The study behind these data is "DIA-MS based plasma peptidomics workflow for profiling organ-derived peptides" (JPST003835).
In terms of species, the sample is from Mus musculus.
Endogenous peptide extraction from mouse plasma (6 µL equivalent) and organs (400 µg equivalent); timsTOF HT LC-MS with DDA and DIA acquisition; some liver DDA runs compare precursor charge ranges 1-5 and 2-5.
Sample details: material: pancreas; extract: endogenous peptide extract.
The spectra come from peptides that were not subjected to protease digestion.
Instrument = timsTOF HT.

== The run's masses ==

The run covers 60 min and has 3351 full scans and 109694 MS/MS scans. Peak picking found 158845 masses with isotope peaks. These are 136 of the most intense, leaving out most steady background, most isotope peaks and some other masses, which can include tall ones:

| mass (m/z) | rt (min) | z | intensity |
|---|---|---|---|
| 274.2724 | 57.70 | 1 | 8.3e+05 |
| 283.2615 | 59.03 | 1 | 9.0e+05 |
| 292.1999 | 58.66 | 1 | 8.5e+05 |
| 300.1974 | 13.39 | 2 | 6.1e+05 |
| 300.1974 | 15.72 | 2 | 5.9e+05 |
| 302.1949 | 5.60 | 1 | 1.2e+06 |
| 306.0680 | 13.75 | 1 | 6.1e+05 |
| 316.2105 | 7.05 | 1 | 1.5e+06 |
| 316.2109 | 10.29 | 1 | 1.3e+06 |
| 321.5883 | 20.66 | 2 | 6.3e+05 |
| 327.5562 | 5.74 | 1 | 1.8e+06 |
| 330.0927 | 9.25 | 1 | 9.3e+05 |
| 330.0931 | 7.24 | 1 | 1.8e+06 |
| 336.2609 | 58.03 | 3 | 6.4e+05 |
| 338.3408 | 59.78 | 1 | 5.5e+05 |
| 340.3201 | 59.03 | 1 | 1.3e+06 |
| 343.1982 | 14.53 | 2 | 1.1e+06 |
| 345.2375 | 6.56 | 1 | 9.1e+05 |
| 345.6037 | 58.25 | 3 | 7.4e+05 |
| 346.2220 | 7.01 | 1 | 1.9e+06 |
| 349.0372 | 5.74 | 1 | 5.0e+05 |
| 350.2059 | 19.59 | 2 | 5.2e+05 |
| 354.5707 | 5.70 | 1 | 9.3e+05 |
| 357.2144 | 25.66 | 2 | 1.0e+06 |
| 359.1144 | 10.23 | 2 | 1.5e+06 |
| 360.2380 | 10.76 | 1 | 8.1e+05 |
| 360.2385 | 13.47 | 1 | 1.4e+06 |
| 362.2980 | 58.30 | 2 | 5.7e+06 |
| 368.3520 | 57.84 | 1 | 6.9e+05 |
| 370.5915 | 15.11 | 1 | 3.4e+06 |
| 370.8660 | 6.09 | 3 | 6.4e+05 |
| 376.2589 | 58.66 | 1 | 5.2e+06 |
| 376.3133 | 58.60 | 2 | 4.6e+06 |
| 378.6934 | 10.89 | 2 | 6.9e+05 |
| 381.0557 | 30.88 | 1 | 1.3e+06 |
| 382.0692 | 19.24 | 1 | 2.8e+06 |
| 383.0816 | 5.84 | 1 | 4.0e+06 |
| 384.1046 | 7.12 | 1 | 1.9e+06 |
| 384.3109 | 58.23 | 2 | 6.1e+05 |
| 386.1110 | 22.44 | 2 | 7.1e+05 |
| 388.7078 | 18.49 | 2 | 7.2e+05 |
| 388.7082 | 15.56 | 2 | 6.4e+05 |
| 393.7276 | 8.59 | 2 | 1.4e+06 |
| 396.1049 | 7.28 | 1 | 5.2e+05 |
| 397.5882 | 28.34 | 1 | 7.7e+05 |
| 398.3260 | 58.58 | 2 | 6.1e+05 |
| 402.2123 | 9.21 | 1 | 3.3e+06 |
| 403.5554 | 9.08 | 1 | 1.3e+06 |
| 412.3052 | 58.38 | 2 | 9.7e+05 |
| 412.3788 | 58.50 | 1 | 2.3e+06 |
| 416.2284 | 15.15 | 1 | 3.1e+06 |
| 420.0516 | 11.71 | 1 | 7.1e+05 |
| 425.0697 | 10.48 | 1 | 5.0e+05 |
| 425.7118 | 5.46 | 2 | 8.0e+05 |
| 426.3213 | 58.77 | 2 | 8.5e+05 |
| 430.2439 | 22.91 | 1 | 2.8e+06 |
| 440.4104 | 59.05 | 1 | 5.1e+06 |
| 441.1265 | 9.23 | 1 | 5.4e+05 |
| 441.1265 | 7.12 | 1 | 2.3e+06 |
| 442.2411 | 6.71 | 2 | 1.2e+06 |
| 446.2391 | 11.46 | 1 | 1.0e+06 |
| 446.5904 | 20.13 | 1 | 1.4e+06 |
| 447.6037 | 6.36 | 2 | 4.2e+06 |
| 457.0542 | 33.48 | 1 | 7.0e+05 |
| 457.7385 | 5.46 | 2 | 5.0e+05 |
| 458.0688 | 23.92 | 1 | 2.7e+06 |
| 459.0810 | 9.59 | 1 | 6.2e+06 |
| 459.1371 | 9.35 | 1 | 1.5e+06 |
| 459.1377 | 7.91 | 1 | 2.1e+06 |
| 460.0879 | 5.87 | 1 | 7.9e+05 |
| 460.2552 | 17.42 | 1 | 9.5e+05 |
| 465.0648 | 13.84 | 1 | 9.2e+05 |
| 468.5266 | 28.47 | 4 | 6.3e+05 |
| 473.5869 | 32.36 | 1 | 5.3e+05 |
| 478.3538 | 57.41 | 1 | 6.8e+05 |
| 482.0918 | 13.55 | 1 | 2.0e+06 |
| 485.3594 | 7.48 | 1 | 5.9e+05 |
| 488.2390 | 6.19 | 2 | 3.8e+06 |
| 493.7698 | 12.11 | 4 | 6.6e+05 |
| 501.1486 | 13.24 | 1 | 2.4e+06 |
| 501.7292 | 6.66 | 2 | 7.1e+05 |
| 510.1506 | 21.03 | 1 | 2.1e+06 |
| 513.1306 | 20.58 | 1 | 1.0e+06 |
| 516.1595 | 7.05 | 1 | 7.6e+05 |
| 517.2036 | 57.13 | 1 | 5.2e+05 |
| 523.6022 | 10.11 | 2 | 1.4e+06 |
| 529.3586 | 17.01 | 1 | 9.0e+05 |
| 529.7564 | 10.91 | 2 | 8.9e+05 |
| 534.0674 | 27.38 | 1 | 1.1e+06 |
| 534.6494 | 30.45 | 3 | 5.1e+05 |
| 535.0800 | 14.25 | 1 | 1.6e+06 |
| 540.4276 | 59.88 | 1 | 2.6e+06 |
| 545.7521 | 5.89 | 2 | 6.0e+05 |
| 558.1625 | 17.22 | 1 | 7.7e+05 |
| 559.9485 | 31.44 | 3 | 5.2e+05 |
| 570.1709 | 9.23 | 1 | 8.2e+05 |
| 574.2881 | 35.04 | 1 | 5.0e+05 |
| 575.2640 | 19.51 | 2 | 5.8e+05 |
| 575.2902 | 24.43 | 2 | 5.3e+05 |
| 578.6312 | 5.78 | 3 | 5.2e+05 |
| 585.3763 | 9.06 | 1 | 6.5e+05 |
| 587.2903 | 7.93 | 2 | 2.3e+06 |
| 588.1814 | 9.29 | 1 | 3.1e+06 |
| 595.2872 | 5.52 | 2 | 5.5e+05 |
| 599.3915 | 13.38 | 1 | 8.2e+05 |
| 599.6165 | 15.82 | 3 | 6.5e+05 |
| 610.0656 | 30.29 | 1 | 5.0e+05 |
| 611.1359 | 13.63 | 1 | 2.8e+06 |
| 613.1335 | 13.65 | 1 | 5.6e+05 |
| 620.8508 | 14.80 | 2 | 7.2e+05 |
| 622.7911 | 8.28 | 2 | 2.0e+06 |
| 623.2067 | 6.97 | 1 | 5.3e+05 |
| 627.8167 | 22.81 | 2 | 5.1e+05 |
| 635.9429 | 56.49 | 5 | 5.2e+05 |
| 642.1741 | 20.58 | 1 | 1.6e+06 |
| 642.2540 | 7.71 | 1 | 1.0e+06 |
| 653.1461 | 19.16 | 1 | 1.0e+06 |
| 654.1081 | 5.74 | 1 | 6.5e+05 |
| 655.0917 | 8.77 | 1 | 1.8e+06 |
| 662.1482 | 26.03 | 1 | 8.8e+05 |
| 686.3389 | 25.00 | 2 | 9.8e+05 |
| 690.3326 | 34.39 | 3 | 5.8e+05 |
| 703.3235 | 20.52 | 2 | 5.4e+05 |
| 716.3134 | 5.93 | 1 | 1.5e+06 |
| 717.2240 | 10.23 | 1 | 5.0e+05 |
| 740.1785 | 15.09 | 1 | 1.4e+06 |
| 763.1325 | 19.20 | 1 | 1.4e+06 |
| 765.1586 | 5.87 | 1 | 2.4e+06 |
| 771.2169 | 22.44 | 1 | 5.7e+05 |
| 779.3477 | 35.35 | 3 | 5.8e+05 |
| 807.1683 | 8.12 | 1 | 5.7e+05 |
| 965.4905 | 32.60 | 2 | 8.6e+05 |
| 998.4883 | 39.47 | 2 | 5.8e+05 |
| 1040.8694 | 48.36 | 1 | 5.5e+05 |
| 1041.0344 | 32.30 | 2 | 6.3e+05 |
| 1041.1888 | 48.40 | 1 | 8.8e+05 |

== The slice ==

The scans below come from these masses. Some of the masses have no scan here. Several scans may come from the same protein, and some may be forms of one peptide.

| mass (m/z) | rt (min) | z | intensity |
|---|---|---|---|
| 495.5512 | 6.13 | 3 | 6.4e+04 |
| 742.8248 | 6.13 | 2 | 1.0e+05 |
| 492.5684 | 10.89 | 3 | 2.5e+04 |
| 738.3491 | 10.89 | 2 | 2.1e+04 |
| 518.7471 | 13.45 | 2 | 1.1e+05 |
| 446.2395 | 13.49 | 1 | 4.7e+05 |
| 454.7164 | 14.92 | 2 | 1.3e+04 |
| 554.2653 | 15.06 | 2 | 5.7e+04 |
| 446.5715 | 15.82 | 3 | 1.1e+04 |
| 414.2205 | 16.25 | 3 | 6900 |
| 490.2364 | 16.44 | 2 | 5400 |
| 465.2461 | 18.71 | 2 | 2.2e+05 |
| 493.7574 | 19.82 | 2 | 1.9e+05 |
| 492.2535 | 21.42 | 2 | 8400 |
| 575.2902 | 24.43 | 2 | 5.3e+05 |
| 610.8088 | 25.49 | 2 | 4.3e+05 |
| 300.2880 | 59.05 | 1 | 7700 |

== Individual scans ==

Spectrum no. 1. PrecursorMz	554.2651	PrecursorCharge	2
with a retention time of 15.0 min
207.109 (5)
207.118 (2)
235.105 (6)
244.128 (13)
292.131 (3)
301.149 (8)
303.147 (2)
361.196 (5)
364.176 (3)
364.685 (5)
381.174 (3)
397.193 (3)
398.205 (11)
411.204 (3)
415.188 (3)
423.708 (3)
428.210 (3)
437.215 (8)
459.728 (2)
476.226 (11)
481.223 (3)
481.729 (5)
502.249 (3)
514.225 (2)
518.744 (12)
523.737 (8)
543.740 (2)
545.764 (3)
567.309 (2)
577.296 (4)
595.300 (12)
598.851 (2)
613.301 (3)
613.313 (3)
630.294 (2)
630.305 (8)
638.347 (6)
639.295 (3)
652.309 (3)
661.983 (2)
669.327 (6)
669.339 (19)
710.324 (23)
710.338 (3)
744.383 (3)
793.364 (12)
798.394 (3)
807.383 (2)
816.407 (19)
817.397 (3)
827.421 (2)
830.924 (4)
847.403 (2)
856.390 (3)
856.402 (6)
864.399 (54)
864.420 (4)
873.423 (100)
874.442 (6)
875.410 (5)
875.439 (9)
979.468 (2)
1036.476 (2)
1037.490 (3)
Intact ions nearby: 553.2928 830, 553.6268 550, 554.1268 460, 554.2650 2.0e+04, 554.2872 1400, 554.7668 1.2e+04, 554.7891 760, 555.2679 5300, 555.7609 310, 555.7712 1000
Peak identities: 873.423 y8, 864.399 b8, 710.324 b6, 816.407 y7, 244.128 y2, 518.744 y9^2+, 595.300 b5, 476.226 internal GFRD, 398.205 y4, 437.215 y8^2+, 301.149 y3, 669.327 y6, 235.105 b2, 207.109 a2, 361.196 internal GFR, 577.296 b5-H2O, 652.309 y6-NH3, 292.131 b3, 481.223 b9^2+, 428.210 y8-H2O^2+, 856.390 y8-NH3, 381.174 y4-NH3, 798.394 y7-H2O, 807.383 b7, 1036.476 y9
Assignment: AYGFRDPGPQ, 99%

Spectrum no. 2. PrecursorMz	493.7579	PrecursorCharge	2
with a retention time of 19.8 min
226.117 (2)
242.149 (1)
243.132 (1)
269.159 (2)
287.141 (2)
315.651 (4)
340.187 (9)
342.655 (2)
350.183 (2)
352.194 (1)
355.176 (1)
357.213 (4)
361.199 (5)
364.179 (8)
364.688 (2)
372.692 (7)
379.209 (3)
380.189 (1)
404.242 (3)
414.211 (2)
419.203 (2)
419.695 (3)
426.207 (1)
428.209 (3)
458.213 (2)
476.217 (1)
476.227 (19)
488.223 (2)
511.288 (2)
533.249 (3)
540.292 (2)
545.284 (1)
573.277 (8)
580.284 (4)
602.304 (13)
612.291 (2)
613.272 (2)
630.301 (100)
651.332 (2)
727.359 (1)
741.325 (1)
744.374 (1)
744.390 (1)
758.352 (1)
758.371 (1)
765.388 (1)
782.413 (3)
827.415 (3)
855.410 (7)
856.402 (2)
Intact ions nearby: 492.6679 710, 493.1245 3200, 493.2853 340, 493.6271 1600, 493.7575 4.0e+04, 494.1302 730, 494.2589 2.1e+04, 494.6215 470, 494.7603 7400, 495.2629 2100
Peak identities: 630.301 b6, 476.227 b4, 602.304 a6, 340.187 y3-NH3, 364.179 b7^2+, 573.277 b5, 855.410 b8, 361.199 b3, 315.651 b6^2+, 357.213 y3, 428.209 b8^2+, 827.415 a8, 782.413 y7, 419.695 b8-NH3^2+, 419.203 b8-H2O^2+, 612.291 b6-H2O, 226.117 internal PQ, 511.288 y5, 613.272 b6-NH3, 458.213 b4-H2O, 287.141 b5^2+, 426.207 internal RDPG, 765.388 y7-NH3, 355.176 b7-H2O^2+, 242.149 y2-H2O, 727.359 b7, 243.132 y2-NH3, 545.284 a5
Assignment: GFRDPGPQL, 99%

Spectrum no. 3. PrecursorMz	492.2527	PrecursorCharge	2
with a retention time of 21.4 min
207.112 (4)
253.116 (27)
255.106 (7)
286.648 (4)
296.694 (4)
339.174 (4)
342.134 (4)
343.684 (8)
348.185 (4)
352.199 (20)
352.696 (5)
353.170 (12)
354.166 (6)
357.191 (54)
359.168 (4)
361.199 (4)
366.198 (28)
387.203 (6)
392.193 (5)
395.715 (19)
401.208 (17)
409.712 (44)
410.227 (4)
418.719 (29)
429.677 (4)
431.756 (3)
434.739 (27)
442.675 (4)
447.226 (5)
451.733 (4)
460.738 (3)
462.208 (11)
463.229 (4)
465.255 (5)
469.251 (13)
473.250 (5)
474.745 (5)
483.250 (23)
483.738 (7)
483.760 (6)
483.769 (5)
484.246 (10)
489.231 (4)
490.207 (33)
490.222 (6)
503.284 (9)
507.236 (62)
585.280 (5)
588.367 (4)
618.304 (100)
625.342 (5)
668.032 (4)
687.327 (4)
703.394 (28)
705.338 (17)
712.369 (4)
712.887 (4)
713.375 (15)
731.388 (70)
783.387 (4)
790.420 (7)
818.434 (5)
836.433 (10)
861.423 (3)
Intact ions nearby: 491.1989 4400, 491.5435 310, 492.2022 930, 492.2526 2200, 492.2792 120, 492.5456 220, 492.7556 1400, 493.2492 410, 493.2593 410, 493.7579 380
Peak identities: 618.304 b5, 731.388 b6, 357.191 b6-H2O^2+, 409.712 b7^2+, 490.207 b4, 703.394 a6, 366.198 y3, 253.116 y2, 434.739 y7^2+, 483.250 precursor-H2O^2+, 713.375 b6-H2O, 255.106 b2-NH3, 483.738 precursor-NH3^2+, 625.342 y5, 712.369 y6, 359.168 b3
Assignment: DRSMKLSF, 99%

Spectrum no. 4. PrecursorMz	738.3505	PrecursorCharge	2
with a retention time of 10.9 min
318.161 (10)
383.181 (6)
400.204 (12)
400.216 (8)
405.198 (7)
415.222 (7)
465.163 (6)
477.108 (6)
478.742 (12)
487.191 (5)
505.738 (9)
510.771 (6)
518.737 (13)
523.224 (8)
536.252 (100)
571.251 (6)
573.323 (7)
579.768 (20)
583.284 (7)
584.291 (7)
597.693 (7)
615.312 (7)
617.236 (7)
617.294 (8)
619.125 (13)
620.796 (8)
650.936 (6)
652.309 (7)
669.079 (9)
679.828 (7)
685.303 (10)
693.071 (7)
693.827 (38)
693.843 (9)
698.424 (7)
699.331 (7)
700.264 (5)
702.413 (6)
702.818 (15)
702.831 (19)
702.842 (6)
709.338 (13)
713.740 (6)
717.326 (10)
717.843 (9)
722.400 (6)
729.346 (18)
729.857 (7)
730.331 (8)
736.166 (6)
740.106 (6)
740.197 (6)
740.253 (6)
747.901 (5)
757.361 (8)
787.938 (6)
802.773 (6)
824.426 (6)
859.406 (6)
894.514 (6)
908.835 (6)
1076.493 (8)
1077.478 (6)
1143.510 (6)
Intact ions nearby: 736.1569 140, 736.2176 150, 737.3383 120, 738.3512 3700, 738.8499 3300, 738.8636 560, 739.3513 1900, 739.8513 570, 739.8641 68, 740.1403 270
Peak identities: 536.252 b9^2+, 693.827 b12^2+, 579.768 b10^2+, 729.346 precursor-H2O^2+, 400.204 b3, 478.742 b8^2+, 318.161 y3, 685.303 b12-NH3^2+, 620.796 b11-NH3^2+, 1076.493 y10, 584.291 b5, 405.198 y4, 383.181 b3-NH3, 571.251 b10-NH3^2+
Assignment: GWRPSSREDSVEA, 99%

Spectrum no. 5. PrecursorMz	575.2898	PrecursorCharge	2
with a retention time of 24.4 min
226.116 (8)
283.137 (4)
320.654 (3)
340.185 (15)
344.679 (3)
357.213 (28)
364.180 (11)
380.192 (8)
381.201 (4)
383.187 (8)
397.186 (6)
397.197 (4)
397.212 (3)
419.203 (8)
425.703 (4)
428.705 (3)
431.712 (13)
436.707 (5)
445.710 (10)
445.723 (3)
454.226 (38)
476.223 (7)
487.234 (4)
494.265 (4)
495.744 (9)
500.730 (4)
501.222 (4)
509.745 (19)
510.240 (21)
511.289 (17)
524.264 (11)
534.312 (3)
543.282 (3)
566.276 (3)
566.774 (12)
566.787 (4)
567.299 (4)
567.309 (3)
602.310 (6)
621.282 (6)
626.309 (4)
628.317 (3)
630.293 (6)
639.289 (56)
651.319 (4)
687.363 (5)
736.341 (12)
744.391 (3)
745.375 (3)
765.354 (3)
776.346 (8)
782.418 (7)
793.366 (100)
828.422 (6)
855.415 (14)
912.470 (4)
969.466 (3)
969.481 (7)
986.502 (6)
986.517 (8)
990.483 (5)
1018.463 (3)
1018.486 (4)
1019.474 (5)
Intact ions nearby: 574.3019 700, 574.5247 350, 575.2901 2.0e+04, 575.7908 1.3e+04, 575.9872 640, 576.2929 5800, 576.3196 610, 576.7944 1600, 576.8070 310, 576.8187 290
Relative to scan 2, this peptide measures about 163.06 Da heavier. Recurring here: that scan's y3, y5 and y7. Shifted by that mass, divided by the ion's charge: scan 2's b3 to 524.264 (b4 here), b4 to 639.289 (b5 here), b5 to 736.341 (b6 here), b6 to 793.366 (b7 here), b6^2+ to 397.186 (b7^2+ here).
Peak identities: 793.366 b7, 639.289 b5, 357.213 y3, 509.745 b9^2+, 511.289 y5, 340.185 y3-NH3, 566.774 precursor-NH3^2+, 736.341 b6, 524.264 b4, 445.710 b8^2+, 419.203 internal FRD, 380.192 internal PGPQ, 776.346 b7-NH3, 476.223 internal GFRD, 969.481 y9-NH3, 782.418 y7, 397.186 b7^2+, 986.502 y9, 621.282 b5-H2O, 990.483 a9, 436.707 b8-H2O^2+, 501.222 b9-NH3^2+, 500.730 b9-H2O^2+, 494.265 y5-NH3, 626.309 y6, 912.470 y8-NH3, 397.212 y4-NH3, 1018.463 b9, 566.276 precursor-H2O^2+
Assignment: YGFRDPGPQL, 99%

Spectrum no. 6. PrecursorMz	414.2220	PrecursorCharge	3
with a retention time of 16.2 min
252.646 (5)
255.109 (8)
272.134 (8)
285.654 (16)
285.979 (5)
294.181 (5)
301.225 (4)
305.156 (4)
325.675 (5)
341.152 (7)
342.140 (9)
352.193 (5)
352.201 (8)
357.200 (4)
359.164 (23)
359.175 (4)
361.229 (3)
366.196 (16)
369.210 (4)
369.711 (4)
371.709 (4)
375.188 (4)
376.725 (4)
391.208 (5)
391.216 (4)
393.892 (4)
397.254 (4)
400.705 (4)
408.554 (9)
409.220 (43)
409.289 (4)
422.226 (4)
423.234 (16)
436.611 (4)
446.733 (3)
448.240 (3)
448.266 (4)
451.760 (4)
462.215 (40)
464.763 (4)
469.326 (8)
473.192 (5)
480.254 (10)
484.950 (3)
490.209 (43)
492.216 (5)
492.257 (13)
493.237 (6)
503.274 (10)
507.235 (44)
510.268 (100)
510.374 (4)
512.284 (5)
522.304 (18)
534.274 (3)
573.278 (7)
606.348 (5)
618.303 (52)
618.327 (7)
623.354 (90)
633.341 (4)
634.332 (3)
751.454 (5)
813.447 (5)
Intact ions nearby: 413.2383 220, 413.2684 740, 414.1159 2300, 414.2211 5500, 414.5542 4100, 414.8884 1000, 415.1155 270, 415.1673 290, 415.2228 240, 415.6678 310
Compared with scan 3, this peptide measures about 257.15 Da heavier. Recurring here: that scan's b3, b4 and b5. Moved by the same mass: that scan's y2 to 510.268 (y4 here), y3 to 623.354 (y5 here).
Peak identities: 510.268 y4, 623.354 y5, 618.303 b5, 490.209 b4, 462.215 a4, 359.164 b3, 366.196 b6^2+, 423.234 y3, 492.257 y4-H2O, 503.274 internal RSMK, 342.140 b3-NH3, 255.109 b2-NH3, 272.134 b2, 341.152 b3-H2O, 493.237 y4-NH3, 751.454 y6, 391.208 internal SFR, 400.705 b7-H2O^2+
Assignment: DRSMKLSFRT, 99%

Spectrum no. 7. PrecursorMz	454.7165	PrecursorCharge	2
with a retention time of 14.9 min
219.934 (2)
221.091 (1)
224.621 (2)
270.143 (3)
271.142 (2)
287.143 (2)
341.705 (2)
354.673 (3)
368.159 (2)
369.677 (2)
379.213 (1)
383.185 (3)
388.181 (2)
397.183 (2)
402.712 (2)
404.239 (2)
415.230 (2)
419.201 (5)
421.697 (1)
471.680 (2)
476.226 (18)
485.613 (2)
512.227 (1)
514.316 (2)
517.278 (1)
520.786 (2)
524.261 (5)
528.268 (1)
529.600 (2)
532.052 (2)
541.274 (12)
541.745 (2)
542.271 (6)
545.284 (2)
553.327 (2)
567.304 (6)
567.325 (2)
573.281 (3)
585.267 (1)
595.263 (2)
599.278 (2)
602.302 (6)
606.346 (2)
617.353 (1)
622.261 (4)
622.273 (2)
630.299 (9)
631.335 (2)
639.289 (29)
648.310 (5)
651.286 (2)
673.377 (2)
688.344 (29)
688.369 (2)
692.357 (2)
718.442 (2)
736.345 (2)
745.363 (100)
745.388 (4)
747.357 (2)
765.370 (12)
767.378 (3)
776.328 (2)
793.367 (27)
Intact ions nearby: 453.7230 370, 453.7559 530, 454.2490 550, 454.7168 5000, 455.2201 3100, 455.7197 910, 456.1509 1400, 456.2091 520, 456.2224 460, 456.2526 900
Compared with scan 5, the neutral mass is about 241.15 Da lighter. Shared peaks include scan 5's b4, b5, b6, b7 and b7^2+. Moved by the same mass: that scan's y5 to 270.143 (y3 here), y7 to 541.274 (y5 here), y9 to 745.363 (y7 here).
Peak identities: 745.363 y7, 639.289 b5, 688.344 y6, 793.367 b7, 476.226 internal GFRD, 541.274 y5, 765.370 a7, 524.261 b4, 419.201 internal FRD, 622.261 b5-NH3, 270.143 y3, 736.345 b6, 397.183 b7^2+, 368.159 b3, 388.181 b7-H2O^2+, 776.328 b7-NH3, 271.142 y5^2+, 221.091 b2
Assignment: YGFRDPGP, 99%

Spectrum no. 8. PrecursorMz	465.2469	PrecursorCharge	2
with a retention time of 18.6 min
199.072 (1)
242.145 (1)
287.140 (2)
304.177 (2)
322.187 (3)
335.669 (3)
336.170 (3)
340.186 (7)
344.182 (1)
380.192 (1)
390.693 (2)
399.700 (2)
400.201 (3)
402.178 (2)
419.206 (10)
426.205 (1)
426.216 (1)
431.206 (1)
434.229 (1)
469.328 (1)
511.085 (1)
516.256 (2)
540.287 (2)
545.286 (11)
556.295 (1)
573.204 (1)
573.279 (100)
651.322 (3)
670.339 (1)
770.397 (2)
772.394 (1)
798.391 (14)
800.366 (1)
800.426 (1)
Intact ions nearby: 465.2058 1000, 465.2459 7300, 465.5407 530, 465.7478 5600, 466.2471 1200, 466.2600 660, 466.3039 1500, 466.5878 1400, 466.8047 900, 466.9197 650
Against scan 2, the neutral mass is about 57.02 Da lighter. Shifted by that mass, divided by the ion's charge: scan 2's b3 to 304.177 (b2 here), b4 to 419.206 (b3 here), b5 to 516.256 (b4 here), b6 to 573.279 (b5 here), b6^2+ to 287.140 (b5^2+ here).
Peak identities: 573.279 b5, 798.391 b7, 545.286 a5, 419.206 b3, 340.186 y3-NH3, 335.669 b6^2+, 304.177 b2, 516.256 b4, 287.140 b5^2+, 402.178 b3-NH3, 390.693 b7-H2O^2+, 770.397 a7, 399.700 b7^2+, 380.192 internal PGPQ, 670.339 b6
Assignment: FRDPGPQL, 99%

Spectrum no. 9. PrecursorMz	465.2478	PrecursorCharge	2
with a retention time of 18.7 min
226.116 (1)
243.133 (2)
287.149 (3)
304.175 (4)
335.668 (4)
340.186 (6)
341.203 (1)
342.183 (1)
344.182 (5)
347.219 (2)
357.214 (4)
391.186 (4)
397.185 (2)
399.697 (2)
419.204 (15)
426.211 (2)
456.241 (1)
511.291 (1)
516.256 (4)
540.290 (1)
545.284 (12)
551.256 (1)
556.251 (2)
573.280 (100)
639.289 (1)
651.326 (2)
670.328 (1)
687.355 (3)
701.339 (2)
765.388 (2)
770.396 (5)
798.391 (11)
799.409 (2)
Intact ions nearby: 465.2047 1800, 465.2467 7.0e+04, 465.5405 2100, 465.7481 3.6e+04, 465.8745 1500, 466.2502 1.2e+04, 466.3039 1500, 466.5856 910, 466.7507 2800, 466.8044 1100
Same precursor as scan 8 and at about the same time. The peaks in common include scan 8's b2, b3, b4, b5, b6, b6^2+, b7 and b7^2+.
Peak identities: 573.280 b5, 419.204 b3, 545.284 a5, 798.391 b7, 340.186 y3-NH3, 770.396 a7, 516.256 b4, 357.214 y3, 335.668 b6^2+, 391.186 b7-NH3^2+, 304.175 b2, 287.149 b2-NH3, 399.697 b7^2+, 243.133 y2-NH3, 765.388 y7-NH3, 556.251 b5-NH3, 426.211 internal RDPG, 456.241 precursor-H2O^2+, 670.328 b6, 511.291 y5
Assignment: FRDPGPQL, 99%

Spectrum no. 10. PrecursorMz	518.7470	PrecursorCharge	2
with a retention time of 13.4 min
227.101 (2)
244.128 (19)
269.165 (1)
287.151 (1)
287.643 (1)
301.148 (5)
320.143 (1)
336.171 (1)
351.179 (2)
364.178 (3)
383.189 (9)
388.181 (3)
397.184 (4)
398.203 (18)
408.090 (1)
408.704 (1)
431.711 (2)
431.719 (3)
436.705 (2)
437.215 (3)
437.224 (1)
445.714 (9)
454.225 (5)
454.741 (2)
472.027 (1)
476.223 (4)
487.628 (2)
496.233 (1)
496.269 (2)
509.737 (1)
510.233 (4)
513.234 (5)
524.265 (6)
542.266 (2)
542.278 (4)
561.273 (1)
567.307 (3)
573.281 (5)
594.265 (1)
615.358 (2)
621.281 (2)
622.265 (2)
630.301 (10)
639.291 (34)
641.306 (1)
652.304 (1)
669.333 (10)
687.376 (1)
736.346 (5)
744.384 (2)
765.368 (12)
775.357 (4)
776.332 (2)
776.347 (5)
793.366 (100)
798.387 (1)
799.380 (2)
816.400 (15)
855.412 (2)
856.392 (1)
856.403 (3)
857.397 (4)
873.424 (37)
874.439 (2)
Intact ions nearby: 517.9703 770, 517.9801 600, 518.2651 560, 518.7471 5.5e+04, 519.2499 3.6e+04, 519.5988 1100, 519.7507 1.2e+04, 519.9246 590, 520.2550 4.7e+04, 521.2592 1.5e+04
Relative to scan 1, the neutral mass is about 71.04 Da lighter. Shared peaks include that scan's y2, y3, y4, y6, y7, y8 and y8^2+. Shifted by that mass, divided by the ion's charge: scan 1's b5 to 524.265 (b4 here), b6 to 639.291 (b5 here), b7 to 736.346 (b6 here), b8 to 793.366 (b7 here), b9^2+ to 445.714 (b8^2+ here).
Peak identities: 793.366 b7, 873.424 y8, 639.291 b5, 244.128 y2, 398.203 y4, 816.400 y7, 765.368 a7, 669.333 y6, 445.714 b8^2+, 524.265 b4, 301.148 y3, 736.346 b6, 513.234 y5, 476.223 internal GFRD, 510.233 precursor-NH3^2+, 775.357 b7-H2O, 397.184 b7^2+, 388.181 b7-H2O^2+, 437.215 y8^2+, 776.332 b7-NH3, 622.265 b5-NH3, 855.412 y8-H2O, 621.281 b5-H2O, 227.101 y2-NH3, 496.269 a4, 799.380 y7-NH3, 436.705 b8-H2O^2+, 798.387 y7-H2O, 856.392 y8-NH3, 408.704 y7^2+, 652.304 y6-NH3, 509.737 precursor-H2O^2+, 320.143 b5^2+
Assignment: YGFRDPGPQ, 99%

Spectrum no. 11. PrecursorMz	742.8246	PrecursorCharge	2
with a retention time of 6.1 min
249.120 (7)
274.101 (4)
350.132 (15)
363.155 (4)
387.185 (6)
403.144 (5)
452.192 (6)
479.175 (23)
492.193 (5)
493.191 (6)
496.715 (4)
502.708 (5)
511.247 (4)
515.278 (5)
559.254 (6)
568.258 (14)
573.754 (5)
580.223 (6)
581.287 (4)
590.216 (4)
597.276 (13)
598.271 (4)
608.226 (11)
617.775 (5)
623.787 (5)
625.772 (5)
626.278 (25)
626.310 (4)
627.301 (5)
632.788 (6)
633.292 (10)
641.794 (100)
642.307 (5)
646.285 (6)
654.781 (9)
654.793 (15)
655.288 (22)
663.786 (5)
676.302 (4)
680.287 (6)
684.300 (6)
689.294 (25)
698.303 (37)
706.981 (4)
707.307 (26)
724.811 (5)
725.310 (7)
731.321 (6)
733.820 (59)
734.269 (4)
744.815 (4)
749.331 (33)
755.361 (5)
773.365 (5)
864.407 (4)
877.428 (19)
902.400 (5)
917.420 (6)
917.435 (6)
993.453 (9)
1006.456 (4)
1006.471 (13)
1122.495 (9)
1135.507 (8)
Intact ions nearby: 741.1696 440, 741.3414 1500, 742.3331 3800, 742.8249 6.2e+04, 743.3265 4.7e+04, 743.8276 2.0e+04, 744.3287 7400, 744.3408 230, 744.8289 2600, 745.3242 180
Peak identities: 641.794 y11^2+, 733.820 precursor-H2O^2+, 698.303 b12^2+, 749.331 y7, 626.278 b10^2+, 689.294 b12-H2O^2+, 479.175 b4, 877.428 y8, 350.132 b3, 568.258 y10^2+, 1006.471 y9, 608.226 b5, 633.292 y11-NH3^2+, 654.781 b11^2+, 993.453 b8, 1122.495 b9, 1135.507 y10, 559.254 y10-H2O^2+, 632.788 y11-H2O^2+, 580.223 a5, 731.321 y7-H2O, 387.185 internal EEK, 403.144 internal EEGS, 492.193 y5, 864.407 b7, 363.155 y4, 590.216 b5-H2O, 274.101 internal EGS
Assignment: SDFEEKKEEEGSA, 99%

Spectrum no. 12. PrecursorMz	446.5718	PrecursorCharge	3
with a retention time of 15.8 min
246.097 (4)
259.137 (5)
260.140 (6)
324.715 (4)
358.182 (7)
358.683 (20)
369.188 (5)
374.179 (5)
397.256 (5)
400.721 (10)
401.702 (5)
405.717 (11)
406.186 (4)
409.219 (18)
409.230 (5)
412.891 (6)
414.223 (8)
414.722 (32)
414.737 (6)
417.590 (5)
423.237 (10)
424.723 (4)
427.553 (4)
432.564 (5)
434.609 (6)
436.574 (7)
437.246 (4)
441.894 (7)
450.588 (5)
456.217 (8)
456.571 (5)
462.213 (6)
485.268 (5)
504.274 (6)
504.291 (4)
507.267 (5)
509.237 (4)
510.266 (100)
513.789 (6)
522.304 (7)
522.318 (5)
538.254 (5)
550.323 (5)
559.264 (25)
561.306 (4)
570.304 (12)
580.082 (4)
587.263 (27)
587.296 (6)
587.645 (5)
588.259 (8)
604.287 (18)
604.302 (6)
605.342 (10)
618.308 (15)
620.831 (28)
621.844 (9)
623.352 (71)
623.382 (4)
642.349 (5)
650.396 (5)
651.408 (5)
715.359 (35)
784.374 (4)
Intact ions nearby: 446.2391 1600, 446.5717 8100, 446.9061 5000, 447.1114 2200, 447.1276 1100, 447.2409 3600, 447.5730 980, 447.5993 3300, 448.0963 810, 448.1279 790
Relative to scan 6, this peptide measures about 97.05 Da heavier. The peaks in common include scan 6's y3, y4 and y5. Moved by the same mass, divided by the ion's charge: that scan's b2 to 369.188 (b3 here), b3 to 456.217 (b4 here), b4 to 587.263 (b5 here), b5 to 715.359 (b6 here), b6^2+ to 414.722 (b7^2+ here).
Peak identities: 510.266 y4, 623.352 y5, 715.359 b6, 414.722 b7^2+, 620.831 y10^2+, 587.263 b5, 559.264 a5, 405.717 b7-H2O^2+, 423.237 y3, 605.342 y5-H2O, 456.217 b4, 414.223 y10^3+, 358.182 b6^2+, 485.268 y8^2+, 259.137 y2-NH3, 369.188 b3, 504.291 internal LSFR
Assignment: PDRSMKLSFRT, 99%

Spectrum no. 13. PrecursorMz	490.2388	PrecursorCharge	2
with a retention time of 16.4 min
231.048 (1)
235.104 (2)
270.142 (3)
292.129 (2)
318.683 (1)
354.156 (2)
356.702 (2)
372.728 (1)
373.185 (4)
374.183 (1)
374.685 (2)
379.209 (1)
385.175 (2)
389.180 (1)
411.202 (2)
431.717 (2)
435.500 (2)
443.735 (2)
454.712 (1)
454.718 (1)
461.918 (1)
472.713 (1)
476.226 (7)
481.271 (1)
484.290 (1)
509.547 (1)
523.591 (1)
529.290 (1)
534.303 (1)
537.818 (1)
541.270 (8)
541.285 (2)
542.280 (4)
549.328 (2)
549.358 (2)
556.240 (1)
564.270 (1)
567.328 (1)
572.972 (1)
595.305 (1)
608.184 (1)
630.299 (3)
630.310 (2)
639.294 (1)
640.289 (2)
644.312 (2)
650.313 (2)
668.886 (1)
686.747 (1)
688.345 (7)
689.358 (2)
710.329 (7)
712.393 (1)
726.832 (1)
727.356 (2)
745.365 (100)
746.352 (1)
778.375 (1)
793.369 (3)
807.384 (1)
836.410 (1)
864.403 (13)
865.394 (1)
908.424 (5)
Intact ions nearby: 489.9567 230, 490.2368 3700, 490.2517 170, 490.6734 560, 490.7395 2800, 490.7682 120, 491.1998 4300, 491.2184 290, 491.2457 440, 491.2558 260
Relative to scan 7, the neutral mass is about 71.04 Da heavier. The peaks in common include scan 7's y3, y5, y6 and y7. Moved by the same mass: that scan's b2 to 292.129 (b3 here), b4 to 595.305 (b5 here), b5 to 710.329 (b6 here), b6 to 807.384 (b7 here), b7 to 864.403 (b8 here).
Peak identities: 745.365 y7, 864.403 b8, 541.270 y5, 688.345 y6, 710.329 b6, 476.226 internal GFRD, 908.424 y8, 373.185 y7^2+, 270.142 y3, 385.175 y4, 727.356 y7-H2O, 292.129 b3, 235.104 b2, 836.410 a8, 454.718 y8^2+, 595.305 b5, 807.384 b7
Assignment: AYGFRDPGP, 99%

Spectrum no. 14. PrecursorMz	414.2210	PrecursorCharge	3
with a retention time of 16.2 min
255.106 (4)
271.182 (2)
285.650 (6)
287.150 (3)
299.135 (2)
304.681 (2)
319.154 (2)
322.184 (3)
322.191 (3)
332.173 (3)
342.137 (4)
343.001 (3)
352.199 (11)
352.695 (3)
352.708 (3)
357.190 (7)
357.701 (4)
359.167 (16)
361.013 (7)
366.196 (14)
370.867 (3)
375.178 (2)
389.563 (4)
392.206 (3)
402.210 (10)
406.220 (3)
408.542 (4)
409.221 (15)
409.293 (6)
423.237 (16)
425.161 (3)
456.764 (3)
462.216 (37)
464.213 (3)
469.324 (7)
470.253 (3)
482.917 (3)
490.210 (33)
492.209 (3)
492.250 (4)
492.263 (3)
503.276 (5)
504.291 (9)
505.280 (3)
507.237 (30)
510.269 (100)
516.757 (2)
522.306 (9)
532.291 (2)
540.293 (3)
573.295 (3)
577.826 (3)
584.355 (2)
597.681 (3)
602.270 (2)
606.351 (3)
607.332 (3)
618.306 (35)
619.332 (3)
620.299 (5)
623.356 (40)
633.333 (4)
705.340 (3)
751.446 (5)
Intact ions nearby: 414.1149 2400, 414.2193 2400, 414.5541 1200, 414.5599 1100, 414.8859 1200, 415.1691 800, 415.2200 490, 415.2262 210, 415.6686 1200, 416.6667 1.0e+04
The same precursor as scan 6 and at about the same time. The peaks in common include that scan's b3, b4, b5, b6^2+, y3, y4, y5 and y6.
Peak identities: 510.269 y4, 623.356 y5, 462.216 a4, 618.306 b5, 490.210 b4, 359.167 b3, 423.237 y3, 366.196 b6^2+, 504.291 internal LSFR, 357.190 b6-H2O^2+, 503.276 internal RSMK, 751.446 y6, 255.106 b2-NH3, 408.542 precursor-NH3^3+, 342.137 b3-NH3, 492.263 y4-H2O
Assignment: DRSMKLSFRT, 99%

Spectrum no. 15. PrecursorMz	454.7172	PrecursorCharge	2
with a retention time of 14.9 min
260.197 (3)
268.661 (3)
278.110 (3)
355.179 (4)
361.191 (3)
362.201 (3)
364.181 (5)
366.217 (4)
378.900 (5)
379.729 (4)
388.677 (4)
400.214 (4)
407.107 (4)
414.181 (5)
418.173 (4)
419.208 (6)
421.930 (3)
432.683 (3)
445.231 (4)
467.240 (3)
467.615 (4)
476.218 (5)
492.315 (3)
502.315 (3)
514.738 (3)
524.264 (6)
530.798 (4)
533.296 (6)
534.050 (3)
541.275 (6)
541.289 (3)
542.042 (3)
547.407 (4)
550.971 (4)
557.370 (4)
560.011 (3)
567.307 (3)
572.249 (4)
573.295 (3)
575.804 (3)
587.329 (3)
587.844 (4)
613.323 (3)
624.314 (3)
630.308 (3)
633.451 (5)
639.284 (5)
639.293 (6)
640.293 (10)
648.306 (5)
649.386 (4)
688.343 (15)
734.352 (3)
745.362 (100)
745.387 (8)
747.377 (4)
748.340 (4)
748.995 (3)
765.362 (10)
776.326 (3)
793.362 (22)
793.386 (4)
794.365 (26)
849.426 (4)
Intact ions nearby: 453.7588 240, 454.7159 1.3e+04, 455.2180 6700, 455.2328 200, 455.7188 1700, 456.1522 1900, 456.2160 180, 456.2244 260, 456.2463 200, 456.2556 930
Same precursor as scan 7 and at about the same time. Recurring here: that scan's b4, b5, b7, y5, y6 and y7.
Peak identities: 745.362 y7, 793.362 b7, 688.343 y6, 524.264 b4, 541.275 y5, 639.284 b5, 364.181 y7-H2O^2+, 388.677 b7-NH3^2+, 776.326 b7-NH3
Assignment: YGFRDPGP, 99%

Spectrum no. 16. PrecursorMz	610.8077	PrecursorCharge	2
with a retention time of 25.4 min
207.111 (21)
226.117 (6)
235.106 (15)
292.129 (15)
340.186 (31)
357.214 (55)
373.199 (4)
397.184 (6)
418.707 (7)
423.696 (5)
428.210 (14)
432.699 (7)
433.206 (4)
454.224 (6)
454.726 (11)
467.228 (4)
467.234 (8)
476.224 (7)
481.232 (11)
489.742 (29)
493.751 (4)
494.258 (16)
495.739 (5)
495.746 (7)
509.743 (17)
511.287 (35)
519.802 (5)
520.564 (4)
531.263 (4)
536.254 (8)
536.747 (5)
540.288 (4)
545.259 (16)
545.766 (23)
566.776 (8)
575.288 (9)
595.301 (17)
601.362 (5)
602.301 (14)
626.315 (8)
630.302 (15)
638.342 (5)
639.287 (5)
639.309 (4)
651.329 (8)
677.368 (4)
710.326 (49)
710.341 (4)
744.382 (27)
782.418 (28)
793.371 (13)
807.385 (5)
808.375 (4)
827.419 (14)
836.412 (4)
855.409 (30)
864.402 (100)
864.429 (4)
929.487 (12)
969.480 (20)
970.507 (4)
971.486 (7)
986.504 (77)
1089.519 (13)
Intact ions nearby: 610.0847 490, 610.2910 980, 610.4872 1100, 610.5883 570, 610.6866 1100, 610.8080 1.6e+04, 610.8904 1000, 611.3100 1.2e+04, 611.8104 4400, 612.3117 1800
Against scan 5, the neutral mass is about 71.04 Da heavier. Recurring here: scan 5's y3, y5, y6, y7 and y9. Shifted by that mass, divided by the ion's charge: that scan's b4 to 595.301 (b5 here), b5 to 710.326 (b6 here), b6 to 807.385 (b7 here), b7 to 864.402 (b8 here), b7^2+ to 432.699 (b8^2+ here).
Peak identities: 864.402 b8, 986.504 y9, 357.214 y3, 710.326 b6, 511.287 y5, 340.186 y3-NH3, 782.418 y7, 207.111 a2, 969.480 y9-NH3, 595.301 b5, 494.258 y5-NH3, 545.259 b10^2+, 235.106 b2, 292.129 b3, 602.301 precursor-NH3^2+, 1089.519 b10, 929.487 y8, 481.232 b9^2+, 575.288 y10^2+, 566.776 y10-NH3^2+, 626.315 y6, 536.254 b10-H2O^2+, 432.699 b8^2+, 476.224 internal GFRD, 226.117 internal PQ, 423.696 b8-H2O^2+, 536.747 b10-NH3^2+, 807.385 b7, 493.751 y9^2+
Assignment: AYGFRDPGPQL, 99%

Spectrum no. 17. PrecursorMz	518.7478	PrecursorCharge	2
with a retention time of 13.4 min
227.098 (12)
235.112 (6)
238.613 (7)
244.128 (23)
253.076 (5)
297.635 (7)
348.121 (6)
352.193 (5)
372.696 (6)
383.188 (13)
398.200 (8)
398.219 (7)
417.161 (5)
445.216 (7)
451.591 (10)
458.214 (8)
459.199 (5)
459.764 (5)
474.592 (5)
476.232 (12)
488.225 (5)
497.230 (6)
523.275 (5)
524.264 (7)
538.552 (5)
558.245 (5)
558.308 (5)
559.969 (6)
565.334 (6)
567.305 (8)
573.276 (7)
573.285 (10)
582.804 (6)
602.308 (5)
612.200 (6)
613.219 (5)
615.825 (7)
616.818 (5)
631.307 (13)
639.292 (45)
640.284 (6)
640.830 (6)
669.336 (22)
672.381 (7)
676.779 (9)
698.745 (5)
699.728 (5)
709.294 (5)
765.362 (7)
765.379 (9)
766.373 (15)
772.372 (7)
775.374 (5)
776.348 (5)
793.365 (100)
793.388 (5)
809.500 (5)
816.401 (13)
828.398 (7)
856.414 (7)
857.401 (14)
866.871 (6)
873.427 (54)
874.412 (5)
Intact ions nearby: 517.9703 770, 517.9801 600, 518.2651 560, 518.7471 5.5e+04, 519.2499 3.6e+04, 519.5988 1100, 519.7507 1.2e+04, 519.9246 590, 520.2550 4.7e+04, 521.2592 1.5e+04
The same precursor as scan 10 and at about the same time. Recurring here: that scan's b4, b5, b7, y2, y4, y6, y7 and y8.
Peak identities: 793.365 b7, 873.427 y8, 639.292 b5, 244.128 y2, 669.336 y6, 816.401 y7, 398.200 y4, 524.264 b4, 776.348 b7-NH3
Assignment: YGFRDPGPQ, 99%

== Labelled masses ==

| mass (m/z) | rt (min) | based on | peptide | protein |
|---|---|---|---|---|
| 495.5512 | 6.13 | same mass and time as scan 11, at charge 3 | SDFEEKKEEEGSA | Chga |
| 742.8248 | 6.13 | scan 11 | SDFEEKKEEEGSA | Chga |
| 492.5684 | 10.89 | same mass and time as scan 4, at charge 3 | GWRPSSREDSVEA | Chga |
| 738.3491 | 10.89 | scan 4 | GWRPSSREDSVEA | Chga |
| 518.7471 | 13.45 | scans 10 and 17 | YGFRDPGPQ | Chga |
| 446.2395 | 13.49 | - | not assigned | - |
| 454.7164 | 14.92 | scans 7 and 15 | YGFRDPGP | Chga |
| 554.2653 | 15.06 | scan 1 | AYGFRDPGPQ | Chga |
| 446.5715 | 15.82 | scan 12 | PDRSMKLSFRT | Chga |
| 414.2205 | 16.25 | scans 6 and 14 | DRSMKLSFRT | Chga |
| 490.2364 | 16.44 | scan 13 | AYGFRDPGP | Chga |
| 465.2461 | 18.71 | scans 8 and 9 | FRDPGPQL | Chga |
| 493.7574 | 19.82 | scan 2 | GFRDPGPQL | Chga |
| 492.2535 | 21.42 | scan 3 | DRSMKLSF | Chga |
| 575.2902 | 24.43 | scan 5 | YGFRDPGPQL | Chga |
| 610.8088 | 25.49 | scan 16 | AYGFRDPGPQL | Chga |
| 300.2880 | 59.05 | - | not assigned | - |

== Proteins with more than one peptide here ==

- Scans 1, 2, 3, 4, 5, 6, 7, 8, 9, 10, 11, 12, 13, 14, 15, 16 and 17: 13 peptides of Chromogranin-A (Chga, P26339). These scans cover residues 380-390, 392-402, 405-417 and 419-431 of its 463 residues.